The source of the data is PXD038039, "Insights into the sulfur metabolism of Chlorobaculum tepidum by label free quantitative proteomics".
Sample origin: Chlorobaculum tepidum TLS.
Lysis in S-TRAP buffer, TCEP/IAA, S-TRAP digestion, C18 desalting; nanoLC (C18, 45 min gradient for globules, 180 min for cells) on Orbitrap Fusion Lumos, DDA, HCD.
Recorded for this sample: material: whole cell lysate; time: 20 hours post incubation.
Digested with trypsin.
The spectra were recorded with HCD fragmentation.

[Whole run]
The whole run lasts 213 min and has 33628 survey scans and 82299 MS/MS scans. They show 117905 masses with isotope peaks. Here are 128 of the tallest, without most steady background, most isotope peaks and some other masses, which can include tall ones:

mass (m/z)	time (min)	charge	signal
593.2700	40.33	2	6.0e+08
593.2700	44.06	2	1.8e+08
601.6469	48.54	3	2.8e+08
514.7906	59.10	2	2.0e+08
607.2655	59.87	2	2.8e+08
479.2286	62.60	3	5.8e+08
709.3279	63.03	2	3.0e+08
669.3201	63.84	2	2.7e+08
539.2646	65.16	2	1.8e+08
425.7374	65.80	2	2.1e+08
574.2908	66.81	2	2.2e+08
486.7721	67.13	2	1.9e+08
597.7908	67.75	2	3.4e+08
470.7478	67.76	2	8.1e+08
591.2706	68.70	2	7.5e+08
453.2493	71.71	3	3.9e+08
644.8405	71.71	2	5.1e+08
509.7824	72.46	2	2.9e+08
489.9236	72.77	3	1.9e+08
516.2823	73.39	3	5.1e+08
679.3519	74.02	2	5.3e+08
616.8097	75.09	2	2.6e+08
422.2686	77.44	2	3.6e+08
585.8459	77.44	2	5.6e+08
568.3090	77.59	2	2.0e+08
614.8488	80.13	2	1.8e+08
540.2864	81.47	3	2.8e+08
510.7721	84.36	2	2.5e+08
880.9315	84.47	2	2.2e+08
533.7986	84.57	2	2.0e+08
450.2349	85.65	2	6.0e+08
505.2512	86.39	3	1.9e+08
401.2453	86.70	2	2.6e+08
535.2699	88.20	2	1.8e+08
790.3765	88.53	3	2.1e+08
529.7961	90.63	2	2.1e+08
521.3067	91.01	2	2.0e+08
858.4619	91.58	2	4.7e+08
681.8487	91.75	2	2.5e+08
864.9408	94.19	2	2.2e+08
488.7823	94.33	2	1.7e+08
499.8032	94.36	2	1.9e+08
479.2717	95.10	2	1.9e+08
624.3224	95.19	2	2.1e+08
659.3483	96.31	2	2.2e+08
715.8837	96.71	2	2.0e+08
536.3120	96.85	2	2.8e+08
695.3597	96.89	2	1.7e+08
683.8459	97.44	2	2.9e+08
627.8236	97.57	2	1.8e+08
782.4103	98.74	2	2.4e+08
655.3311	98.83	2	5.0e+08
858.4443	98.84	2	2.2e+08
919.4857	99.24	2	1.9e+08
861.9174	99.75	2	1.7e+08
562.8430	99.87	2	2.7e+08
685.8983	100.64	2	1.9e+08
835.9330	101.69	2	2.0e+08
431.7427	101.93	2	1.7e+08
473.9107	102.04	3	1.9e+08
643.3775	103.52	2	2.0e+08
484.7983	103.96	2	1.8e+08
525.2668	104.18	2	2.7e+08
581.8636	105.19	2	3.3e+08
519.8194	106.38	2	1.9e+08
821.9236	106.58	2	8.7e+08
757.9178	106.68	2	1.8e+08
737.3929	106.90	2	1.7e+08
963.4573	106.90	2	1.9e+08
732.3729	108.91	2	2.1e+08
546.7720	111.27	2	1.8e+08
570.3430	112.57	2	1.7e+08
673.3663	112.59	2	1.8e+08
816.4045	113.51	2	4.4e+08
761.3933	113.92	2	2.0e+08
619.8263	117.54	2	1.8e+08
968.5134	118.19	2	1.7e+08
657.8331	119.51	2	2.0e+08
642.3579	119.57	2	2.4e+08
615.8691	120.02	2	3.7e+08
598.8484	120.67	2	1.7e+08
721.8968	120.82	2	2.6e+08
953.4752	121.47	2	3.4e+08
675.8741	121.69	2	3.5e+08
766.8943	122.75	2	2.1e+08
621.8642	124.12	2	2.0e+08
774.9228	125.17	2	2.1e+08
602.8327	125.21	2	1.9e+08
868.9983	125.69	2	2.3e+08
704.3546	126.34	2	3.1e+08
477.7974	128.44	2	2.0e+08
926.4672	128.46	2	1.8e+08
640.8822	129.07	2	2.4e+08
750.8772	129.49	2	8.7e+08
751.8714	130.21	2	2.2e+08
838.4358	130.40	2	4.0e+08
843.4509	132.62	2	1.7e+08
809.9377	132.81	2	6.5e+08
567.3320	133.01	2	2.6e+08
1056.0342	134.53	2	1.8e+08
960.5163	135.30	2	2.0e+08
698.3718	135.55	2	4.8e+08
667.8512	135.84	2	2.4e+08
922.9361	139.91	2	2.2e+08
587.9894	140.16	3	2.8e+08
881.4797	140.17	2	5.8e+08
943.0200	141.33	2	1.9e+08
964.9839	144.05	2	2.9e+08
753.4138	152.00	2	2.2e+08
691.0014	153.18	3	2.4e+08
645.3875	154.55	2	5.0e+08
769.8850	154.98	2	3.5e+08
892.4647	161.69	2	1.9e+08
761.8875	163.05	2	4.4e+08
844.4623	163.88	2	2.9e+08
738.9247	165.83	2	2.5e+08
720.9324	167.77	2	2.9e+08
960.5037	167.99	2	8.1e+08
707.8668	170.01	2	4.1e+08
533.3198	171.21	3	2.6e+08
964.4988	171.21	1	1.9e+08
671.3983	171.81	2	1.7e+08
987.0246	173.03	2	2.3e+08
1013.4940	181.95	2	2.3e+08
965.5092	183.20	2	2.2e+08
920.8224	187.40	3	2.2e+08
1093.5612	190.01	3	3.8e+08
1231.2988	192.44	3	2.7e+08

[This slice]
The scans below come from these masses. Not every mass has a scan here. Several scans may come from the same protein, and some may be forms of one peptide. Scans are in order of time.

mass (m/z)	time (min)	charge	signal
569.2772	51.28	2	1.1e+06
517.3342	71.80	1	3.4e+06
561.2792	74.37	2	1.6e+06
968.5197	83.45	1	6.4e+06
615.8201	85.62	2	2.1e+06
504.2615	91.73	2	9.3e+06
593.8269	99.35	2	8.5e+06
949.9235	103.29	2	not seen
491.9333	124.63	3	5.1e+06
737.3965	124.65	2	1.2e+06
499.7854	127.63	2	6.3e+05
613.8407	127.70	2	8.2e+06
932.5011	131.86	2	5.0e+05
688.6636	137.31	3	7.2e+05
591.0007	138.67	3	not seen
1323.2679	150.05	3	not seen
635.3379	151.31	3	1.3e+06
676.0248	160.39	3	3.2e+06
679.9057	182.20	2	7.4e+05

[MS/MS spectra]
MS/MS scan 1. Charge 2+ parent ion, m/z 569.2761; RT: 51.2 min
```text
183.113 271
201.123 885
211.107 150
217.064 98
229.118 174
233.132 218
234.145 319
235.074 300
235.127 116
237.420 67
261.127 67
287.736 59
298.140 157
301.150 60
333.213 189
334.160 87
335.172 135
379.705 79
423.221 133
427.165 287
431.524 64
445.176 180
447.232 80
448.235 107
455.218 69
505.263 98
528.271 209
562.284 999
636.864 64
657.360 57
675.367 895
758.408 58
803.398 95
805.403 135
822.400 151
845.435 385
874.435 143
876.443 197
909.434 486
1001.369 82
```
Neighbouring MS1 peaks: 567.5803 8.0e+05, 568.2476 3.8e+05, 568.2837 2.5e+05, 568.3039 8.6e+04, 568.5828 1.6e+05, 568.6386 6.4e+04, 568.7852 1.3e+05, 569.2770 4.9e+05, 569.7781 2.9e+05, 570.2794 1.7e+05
Potential peptides:
#1 EVSM(+15.99)LGGDVSK - 99%
Source protein: Phosphopantetheine adenylyltransferase (coaD, Q8KDS9)
Fragment matches: a2 = 201.12, b2-H2O = 211.11, internal SM(+15.99)-H2O = 217.06, b2 = 229.12, internal M(+15.99)L-CO = 233.13, y2 = 234.15, internal SM(+15.99) = 235.07, internal M(+15.99)L = 261.13, b3-H2O = 298.14, y3 = 333.21, y9-CH4SO^2 = 423.22, b4-H2O = 445.18, y4 = 448.24, y9^2 = 455.22, y5 = 505.26, y6 = 562.28, y7-H2O = 657.36, y7 = 675.37, y8-CH4SO = 758.41, y8 = 822.40, y9-CH4SO = 845.44, y9 = 909.43

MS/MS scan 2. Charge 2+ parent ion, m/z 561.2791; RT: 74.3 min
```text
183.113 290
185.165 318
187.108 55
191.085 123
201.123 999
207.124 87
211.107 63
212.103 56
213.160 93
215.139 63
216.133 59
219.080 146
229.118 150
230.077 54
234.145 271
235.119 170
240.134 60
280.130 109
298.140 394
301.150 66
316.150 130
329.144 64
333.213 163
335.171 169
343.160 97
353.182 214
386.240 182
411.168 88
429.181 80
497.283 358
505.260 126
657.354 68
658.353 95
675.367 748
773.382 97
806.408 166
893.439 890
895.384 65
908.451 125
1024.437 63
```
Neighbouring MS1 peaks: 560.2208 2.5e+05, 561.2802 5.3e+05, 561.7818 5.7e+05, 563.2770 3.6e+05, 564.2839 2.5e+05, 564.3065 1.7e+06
Against scan 1, this peptide measures about 15.99 Da lighter. Shared peaks include scan 1's b2, y2, y3, y5 and y7. Moved by the same mass: that scan's y8 to 806.41, y9 to 893.44.
Potential peptides:
#1 EVSMLGGDVSK - 99%
Source protein: Phosphopantetheine adenylyltransferase (coaD, Q8KDS9)
Fragment matches: internal VS = 187.11, internal SM-CO = 191.09, a2 = 201.12, b2-H2O = 211.11, y2-H2O = 216.13, internal SM = 219.08, b2 = 229.12, internal GGD = 230.08, y2 = 234.15, b3-H2O = 298.14, b3 = 316.15, internal GGDV = 329.14, y3 = 333.21, internal LGGD = 343.16, b4-H2O = 429.18, y5 = 505.26, y7-H2O = 657.35, y7 = 675.37, y8 = 806.41, y9 = 893.44

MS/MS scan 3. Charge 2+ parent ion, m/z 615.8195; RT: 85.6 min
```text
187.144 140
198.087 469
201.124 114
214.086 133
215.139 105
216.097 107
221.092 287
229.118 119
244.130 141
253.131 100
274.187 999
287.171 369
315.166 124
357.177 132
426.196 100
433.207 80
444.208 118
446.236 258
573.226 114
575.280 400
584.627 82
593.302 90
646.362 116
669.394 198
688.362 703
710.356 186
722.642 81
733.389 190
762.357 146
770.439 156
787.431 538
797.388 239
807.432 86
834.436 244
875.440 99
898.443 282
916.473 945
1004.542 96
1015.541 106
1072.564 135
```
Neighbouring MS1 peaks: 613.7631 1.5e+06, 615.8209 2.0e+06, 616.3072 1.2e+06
Potential peptides:
#1 ASGVEVIEGDVR - 99%
Source protein: NAD(P)-dependent cholesterol dehydrogenase, putative (CT0576, Q8KEV6)
Fragment matches: b3-H2O = 198.09, internal VE-CO = 201.12, b3 = 216.10, internal VE = 229.12, internal SGV = 244.13, y2 = 274.19, a4 = 287.17, b4 = 315.17, b5-H2O = 426.20, b5 = 444.21, y4 = 446.24, y5 = 575.28, y6 = 688.36, y7 = 787.43, y8 = 916.47, y9 = 1015.54, y10 = 1072.56

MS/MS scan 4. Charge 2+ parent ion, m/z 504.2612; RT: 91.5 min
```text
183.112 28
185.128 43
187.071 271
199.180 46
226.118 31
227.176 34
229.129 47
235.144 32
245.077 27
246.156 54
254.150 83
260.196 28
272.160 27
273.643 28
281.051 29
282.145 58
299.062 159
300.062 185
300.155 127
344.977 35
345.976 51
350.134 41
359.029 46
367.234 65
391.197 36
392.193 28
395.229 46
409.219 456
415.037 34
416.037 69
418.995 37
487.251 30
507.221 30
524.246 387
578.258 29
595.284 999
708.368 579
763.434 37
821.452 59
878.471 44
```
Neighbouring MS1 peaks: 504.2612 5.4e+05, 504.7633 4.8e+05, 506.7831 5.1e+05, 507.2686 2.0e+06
Potential peptides:
#1 EGLLADYAR - 99%
Source protein: Phosphopantetheine adenylyltransferase (coaD, Q8KDS9)
Fragment matches: internal LA = 185.13, b2 = 187.07, internal LL-CO = 199.18, internal LL = 227.18, y2-NH3 = 229.13, y2 = 246.16, a3 = 272.16, b3-H2O = 282.15, b3 = 300.16, internal ADY = 350.13, y3-NH3 = 392.19, b4-H2O = 395.23, y3 = 409.22, y4-NH3 = 507.22, y4 = 524.25, y5-NH3 = 578.26, y5 = 595.28, y6 = 708.37, y7 = 821.45, y8 = 878.47

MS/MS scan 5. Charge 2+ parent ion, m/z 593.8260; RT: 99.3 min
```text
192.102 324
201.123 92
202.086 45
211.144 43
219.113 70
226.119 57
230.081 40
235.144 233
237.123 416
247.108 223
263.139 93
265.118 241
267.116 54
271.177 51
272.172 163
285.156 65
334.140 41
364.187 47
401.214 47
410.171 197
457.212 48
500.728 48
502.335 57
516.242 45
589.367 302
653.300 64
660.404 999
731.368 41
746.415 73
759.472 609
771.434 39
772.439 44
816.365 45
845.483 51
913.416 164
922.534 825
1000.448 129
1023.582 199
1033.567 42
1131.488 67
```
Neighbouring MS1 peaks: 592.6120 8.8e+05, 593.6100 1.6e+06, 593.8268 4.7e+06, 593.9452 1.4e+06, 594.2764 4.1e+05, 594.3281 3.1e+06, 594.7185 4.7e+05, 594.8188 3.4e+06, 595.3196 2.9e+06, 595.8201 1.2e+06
Potential peptides:
#1 YTYVASTIIR - 99%
Source protein: Phosphopantetheine adenylyltransferase (coaD, Q8KDS9)
Fragment matches: internal YV-CO = 235.14, a2 = 237.12, b2-H2O = 247.11, internal YV = 263.14, b2 = 265.12, y2-NH3 = 271.18, internal TYV = 364.19, b3-H2O = 410.17, y4 = 502.34, y5 = 589.37, y6 = 660.40, y7 = 759.47, y8 = 922.53, y9 = 1023.58
Likely also present: NGLTVYMSPYHDEPR, charge 3, m/z 593.61; its peaks: y2 = 272.17, b3 = 285.16, y3 = 401.21, y4 = 516.24, y5 = 653.30, y6 = 816.37, y7 = 913.42, y8 = 1000.45, y9 = 1131.49

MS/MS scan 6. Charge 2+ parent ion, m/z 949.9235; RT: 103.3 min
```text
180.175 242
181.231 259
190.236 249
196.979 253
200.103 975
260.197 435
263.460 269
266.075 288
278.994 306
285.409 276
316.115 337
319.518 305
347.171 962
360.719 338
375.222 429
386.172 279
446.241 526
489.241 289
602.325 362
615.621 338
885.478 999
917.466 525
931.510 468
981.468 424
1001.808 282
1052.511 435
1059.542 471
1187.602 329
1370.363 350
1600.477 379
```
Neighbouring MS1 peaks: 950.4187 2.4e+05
Potential peptides:
#1 AMWGSDQAASVEISGM(+15.99)SR - 60%
#2 none of these - 40%
Source protein: Sialic acid synthase (CT0825, Q8KE65), if the peptide is right
Fragment matches: y5-CH4SO = 489.24, y6-CH4SO = 602.33, y9-CH4SO = 917.47, y9 = 981.47, y10 = 1052.51, y11-CH4SO = 1059.54, y12-CH4SO = 1187.60

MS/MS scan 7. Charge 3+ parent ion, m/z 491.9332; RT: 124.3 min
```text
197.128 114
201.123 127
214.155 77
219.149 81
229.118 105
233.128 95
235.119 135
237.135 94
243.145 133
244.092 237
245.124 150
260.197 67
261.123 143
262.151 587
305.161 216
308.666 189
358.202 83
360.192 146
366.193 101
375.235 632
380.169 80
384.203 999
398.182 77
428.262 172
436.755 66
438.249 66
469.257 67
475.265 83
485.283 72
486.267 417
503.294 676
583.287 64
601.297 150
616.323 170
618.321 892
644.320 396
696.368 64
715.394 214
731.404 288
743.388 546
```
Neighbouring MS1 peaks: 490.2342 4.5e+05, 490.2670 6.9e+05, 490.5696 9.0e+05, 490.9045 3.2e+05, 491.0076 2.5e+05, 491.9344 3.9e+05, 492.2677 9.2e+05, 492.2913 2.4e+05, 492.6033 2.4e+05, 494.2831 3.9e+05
Potential peptides:
#1 FVHPYVLDQLSR - 99%
Source protein: Phosphopantetheine adenylyltransferase (coaD, Q8KDS9)
Fragment matches: internal LS = 201.12, a2 = 219.15, internal LD = 229.12, internal PY-CO = 233.13, internal HP = 235.12, internal VH = 237.14, y4-H2O^2 = 243.15, internal DQ = 244.09, y2-NH3 = 245.12, internal PY = 261.12, y2 = 262.15, internal PYV = 360.19, b3-H2O = 366.19, y3 = 375.24, b3 = 384.20, internal HPY = 398.18, y4-H2O = 485.28, y4 = 503.29, y5-NH3 = 601.30, a5 = 616.32, y5 = 618.32, b5 = 644.32, a6 = 715.39, y6 = 731.40, b6 = 743.39

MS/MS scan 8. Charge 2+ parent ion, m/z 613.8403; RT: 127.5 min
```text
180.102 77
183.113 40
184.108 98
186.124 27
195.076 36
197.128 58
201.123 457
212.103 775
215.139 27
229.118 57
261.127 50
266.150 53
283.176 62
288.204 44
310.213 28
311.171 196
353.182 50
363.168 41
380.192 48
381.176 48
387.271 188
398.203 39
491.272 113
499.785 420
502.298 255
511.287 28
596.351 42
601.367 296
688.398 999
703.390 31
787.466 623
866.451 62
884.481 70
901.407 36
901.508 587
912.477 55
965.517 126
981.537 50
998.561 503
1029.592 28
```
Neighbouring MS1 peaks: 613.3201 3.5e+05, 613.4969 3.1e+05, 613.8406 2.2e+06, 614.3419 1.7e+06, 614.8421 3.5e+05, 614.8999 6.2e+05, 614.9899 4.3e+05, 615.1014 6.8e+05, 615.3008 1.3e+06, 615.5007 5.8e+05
Potential peptides:
#1 DLPNVSVDVLR - 99%
Source protein: Phosphopantetheine adenylyltransferase (coaD, Q8KDS9)
Fragment matches: internal PN-CO = 184.11, a2 = 201.12, internal PN = 212.10, b2 = 229.12, y2 = 288.20, internal PNV = 311.17, y3 = 387.27, internal PNVS = 398.20, y9-NH3^2 = 491.27, y9^2 = 499.79, y4 = 502.30, y5 = 601.37, y6 = 688.40, y7 = 787.47, y8-NH3 = 884.48, y8 = 901.51, y9-NH3 = 981.54, y9 = 998.56

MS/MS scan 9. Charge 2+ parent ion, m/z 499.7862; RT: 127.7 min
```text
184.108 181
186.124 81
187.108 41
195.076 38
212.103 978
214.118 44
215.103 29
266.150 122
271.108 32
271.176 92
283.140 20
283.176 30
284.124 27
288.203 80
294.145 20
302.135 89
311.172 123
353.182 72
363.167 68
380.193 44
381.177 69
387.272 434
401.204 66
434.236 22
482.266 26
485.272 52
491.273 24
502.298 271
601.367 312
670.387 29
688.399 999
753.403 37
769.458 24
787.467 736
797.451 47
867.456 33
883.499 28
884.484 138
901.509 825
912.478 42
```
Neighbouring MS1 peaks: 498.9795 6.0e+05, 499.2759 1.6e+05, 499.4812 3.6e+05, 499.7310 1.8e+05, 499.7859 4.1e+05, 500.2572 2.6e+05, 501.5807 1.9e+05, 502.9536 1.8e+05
Relative to scan 8, this peptide measures about 228.11 Da lighter. Recurring here: scan 8's y2, y3, y4, y5, y6, y7 and y8.
Potential peptides:
#1 PNVSVDVLR - 99%
Source protein: Phosphopantetheine adenylyltransferase (coaD, Q8KDS9)
Fragment matches: a2 = 184.11, internal NV-CO = 186.12, internal VS = 187.11, b2-NH3 = 195.08, b2 = 212.10, internal NV = 214.12, internal VD = 215.10, y2-NH3 = 271.18, a3 = 283.18, internal SVD-H2O = 284.12, y2 = 288.20, b3-NH3 = 294.15, internal SVD = 302.14, b3 = 311.17, b4-H2O = 380.19, b4-NH3 = 381.18, y3 = 387.27, internal VSVD = 401.20, y4-NH3 = 485.27, parent-NH3^2 = 491.27, y4 = 502.30, y5 = 601.37, y6-H2O = 670.39, y6 = 688.40, y7-H2O = 769.46, y7 = 787.47, y8-H2O = 883.50, y8-NH3 = 884.48, y8 = 901.51

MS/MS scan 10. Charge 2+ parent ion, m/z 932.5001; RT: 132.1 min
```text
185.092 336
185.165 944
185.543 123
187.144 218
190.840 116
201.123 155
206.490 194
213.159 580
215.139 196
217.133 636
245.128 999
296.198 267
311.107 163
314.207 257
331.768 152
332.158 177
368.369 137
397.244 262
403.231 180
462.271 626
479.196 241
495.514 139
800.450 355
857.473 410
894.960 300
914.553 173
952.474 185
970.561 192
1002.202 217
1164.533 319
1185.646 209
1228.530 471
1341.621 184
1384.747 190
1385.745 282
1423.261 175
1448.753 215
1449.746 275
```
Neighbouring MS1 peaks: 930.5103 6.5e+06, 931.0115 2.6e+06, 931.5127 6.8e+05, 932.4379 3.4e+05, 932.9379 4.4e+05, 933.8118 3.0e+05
Potential peptides: unidentified
Part of the spectrum fits: IVTTPAYM(+15.99)LGPGISDIAK, charge 2, m/z 932.00; its peaks: b2 = 213.16, b3 = 314.21, y8 = 800.45, y9 = 857.47, y10 = 970.56, y14 = 1448.75

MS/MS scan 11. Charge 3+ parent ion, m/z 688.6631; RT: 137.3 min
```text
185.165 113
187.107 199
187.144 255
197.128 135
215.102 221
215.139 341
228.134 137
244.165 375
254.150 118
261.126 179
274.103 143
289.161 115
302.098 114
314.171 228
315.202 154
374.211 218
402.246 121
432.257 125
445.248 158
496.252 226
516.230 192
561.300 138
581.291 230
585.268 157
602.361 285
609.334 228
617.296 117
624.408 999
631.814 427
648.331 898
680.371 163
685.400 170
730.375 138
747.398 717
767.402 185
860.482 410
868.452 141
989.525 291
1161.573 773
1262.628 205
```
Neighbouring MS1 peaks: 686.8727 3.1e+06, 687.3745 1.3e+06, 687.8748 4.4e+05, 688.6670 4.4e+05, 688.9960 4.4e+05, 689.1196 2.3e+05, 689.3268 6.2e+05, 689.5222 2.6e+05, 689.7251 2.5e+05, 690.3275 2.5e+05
Potential peptides:
#1 QVKDFEYEFQ(+0.98)M(+15.99)SLLNR - 30%
#2 Q(+0.98)VKDFEYEFQM(+15.99)SLLNR - 10%
#3 none of these - 60%
Source protein: Phosphopantetheine adenylyltransferase (coaD, Q8KDS9), if the peptide is right
Fragment matches under the best match: b2 = 228.13, y2 = 289.16, y3 = 402.25, b9-NH3^2 = 585.27, y5 = 602.36, y6-CH4SO = 685.40

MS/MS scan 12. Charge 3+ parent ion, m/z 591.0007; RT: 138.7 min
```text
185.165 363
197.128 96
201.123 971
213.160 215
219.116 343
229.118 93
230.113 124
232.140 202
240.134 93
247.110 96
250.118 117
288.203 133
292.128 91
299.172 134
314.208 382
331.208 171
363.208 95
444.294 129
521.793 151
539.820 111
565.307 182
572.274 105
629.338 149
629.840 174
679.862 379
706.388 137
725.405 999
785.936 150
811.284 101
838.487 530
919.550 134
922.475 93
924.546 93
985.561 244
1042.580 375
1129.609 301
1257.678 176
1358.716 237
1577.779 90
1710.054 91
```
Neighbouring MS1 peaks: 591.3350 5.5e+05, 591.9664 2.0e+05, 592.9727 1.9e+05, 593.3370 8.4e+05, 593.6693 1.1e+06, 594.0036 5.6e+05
Potential peptides:
#1 TVLVTGASGFIGSHLVGR - 99%
Source protein: NAD(P)-dependent cholesterol dehydrogenase, putative (CT0576, Q8KEV6)
Fragment matches: internal VL-CO = 185.17, b2 = 201.12, internal VL = 213.16, internal TGA = 230.11, y2 = 232.14, internal SGF = 292.13, b3 = 314.21, y3 = 331.21, y7^2 = 363.21, y4 = 444.29, y10^2 = 521.79, y11^2 = 565.31, y13^2 = 629.34, y13^2 iso1 = 629.84, y14^2 = 679.86, y7 = 725.41, y16^2 = 785.94, y8 = 838.49, y9 = 985.56, y10 = 1042.58, y11 = 1129.61, y13 = 1257.68, y14 = 1358.72

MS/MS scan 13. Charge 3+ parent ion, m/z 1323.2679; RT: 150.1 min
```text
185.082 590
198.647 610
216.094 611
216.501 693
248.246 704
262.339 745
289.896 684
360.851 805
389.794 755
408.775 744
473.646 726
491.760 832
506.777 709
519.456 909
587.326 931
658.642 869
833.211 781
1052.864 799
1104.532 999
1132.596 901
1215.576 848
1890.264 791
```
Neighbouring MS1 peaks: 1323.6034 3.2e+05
Potential peptides: unidentified

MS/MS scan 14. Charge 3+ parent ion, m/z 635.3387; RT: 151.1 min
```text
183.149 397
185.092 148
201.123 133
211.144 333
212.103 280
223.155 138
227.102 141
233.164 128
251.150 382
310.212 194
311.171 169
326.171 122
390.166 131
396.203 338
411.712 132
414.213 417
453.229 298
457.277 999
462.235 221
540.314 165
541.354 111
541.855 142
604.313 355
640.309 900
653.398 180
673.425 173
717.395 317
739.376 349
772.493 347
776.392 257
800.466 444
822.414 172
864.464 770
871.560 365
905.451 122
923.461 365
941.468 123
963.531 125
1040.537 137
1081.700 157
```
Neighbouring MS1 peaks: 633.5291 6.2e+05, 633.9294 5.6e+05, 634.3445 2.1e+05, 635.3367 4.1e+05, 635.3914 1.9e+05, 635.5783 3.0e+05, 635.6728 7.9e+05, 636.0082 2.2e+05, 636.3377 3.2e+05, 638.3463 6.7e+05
Potential peptides:
#1 HLYPEVTTVFLM(+15.99)PNVK - 99%
Source protein: Phosphopantetheine adenylyltransferase (coaD, Q8KDS9)
Fragment matches: internal VT = 201.12, internal PN = 212.10, a2 = 223.16, internal PE = 227.10, b2 = 251.15, internal PNV = 311.17, internal PEV = 326.17, internal YPE = 390.17, b3-H2O = 396.20, b7-H2O^2 = 411.71, b3 = 414.21, y4 = 457.28, b8-H2O^2 = 462.24, y5-CH4SO = 540.31, y5 = 604.31, b5 = 640.31, y6-CH4SO = 653.40, y6 = 717.40, b6 = 739.38, y7-CH4SO = 800.47, b7-H2O = 822.41, y7 = 864.46, b8-H2O = 923.46, b8 = 941.47, y8 = 963.53, b9 = 1040.54
Likely also present: STPLVVVVSAIGK, charge 2, m/z 635.39; its peaks: y7 = 673.43, y8 = 772.49, y9 = 871.56, y11 = 1081.70

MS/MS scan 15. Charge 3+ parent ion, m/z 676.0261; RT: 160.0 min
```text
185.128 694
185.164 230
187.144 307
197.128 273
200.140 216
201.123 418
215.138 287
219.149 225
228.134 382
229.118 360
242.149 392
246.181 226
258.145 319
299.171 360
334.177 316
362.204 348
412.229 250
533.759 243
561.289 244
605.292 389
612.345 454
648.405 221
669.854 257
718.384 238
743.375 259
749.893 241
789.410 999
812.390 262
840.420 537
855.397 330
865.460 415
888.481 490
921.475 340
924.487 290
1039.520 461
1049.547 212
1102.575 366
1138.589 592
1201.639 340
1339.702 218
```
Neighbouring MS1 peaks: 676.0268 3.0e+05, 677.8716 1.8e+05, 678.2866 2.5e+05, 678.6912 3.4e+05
Potential peptides:
#1 ALNIFEHVDVVLAENSQK - 99%
Source protein: Phosphopantetheine adenylyltransferase (coaD, Q8KDS9)
Fragment matches: b2 = 185.13, internal LN-CO = 200.14, internal LN = 228.13, y2-NH3 = 258.15, b3 = 299.17, y3 = 362.20, b10-NH3^2 = 561.29, y5 = 605.29, y12^2 = 669.85, y7 = 789.41, y8 = 888.48, y16^2 = 921.48, b8 = 924.49, b9 = 1039.52, y10 = 1102.58, b10 = 1138.59, y11 = 1201.64

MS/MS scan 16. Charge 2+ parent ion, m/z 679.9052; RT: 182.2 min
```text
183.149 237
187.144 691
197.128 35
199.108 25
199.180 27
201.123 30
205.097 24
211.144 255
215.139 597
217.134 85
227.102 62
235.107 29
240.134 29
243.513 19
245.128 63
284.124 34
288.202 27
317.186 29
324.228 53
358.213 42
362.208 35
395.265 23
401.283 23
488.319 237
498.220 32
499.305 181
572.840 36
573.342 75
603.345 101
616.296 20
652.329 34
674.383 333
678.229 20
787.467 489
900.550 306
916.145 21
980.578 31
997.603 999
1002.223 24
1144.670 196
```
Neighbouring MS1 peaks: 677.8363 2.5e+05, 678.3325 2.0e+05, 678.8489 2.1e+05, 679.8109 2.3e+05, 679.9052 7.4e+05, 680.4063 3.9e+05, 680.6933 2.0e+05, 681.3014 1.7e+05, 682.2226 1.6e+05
Potential peptides:
#1 TLFPLLADSILR - 99%
Source protein: NAD(P)-dependent cholesterol dehydrogenase, putative (CT0576, Q8KEV6)
Fragment matches: internal PL-CO = 183.15, a2 = 187.14, b2-H2O = 197.13, internal SI = 201.12, internal PL = 211.14, b2 = 215.14, internal FP-CO = 217.13, internal FP = 245.13, y2 = 288.20, internal PLL = 324.23, internal LFP = 358.21, b3 = 362.21, internal PLLA = 395.27, y3 = 401.28, y4 = 488.32, y9^2 = 499.31, y10^2 = 572.84, y5 = 603.35, y6 = 674.38, y7 = 787.47, y8 = 900.55, y9-NH3 = 980.58, y9 = 997.60, y10 = 1144.67

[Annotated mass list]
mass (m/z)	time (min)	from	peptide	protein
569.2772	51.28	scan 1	EVSM(+15.99)LGGDVSK	coaD
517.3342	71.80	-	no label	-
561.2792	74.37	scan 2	EVSMLGGDVSK	coaD
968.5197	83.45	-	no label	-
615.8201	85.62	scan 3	ASGVEVIEGDVR	NAD(P)-dependent cholesterol dehydrogenase, putative (Q8KEV6)
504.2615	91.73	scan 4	EGLLADYAR	coaD
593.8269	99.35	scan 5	YTYVASTIIR	coaD
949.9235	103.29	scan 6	AMWGSDQAASVEISGM(+15.99)SR (uncertain)	Sialic acid synthase (Q8KE65), if the peptide is right
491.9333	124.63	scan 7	FVHPYVLDQLSR	coaD
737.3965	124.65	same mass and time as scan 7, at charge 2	FVHPYVLDQLSR	coaD
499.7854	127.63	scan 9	PNVSVDVLR	coaD
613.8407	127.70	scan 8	DLPNVSVDVLR	coaD
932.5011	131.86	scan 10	no label	-
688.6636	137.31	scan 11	QVKDFEYEFQ(+0.98)M(+15.99)SLLNR (only a guess)	coaD, if the peptide is right
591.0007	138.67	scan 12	TVLVTGASGFIGSHLVGR	NAD(P)-dependent cholesterol dehydrogenase, putative (Q8KEV6)
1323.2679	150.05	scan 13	no label	-
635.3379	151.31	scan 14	HLYPEVTTVFLM(+15.99)PNVK	coaD
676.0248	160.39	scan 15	ALNIFEHVDVVLAENSQK	coaD
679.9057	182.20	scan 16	TLFPLLADSILR	NAD(P)-dependent cholesterol dehydrogenase, putative (Q8KEV6)

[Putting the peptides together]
- Scans 1, 2, 4, 5, 7, 8, 9, 14 and 15: 8 peptides of Phosphopantetheine adenylyltransferase (coaD, Q8KDS9). These scans cover residues 25-42, 61-80 and 109-157 of its 165 residues. Scan 11 may belong here too.
- Scans 3, 12 and 16: 3 peptides of NAD(P)-dependent cholesterol dehydrogenase, putative (CT0576, Q8KEV6). These scans cover residues 4-21, 45-56 and 176-187 of its 335 residues.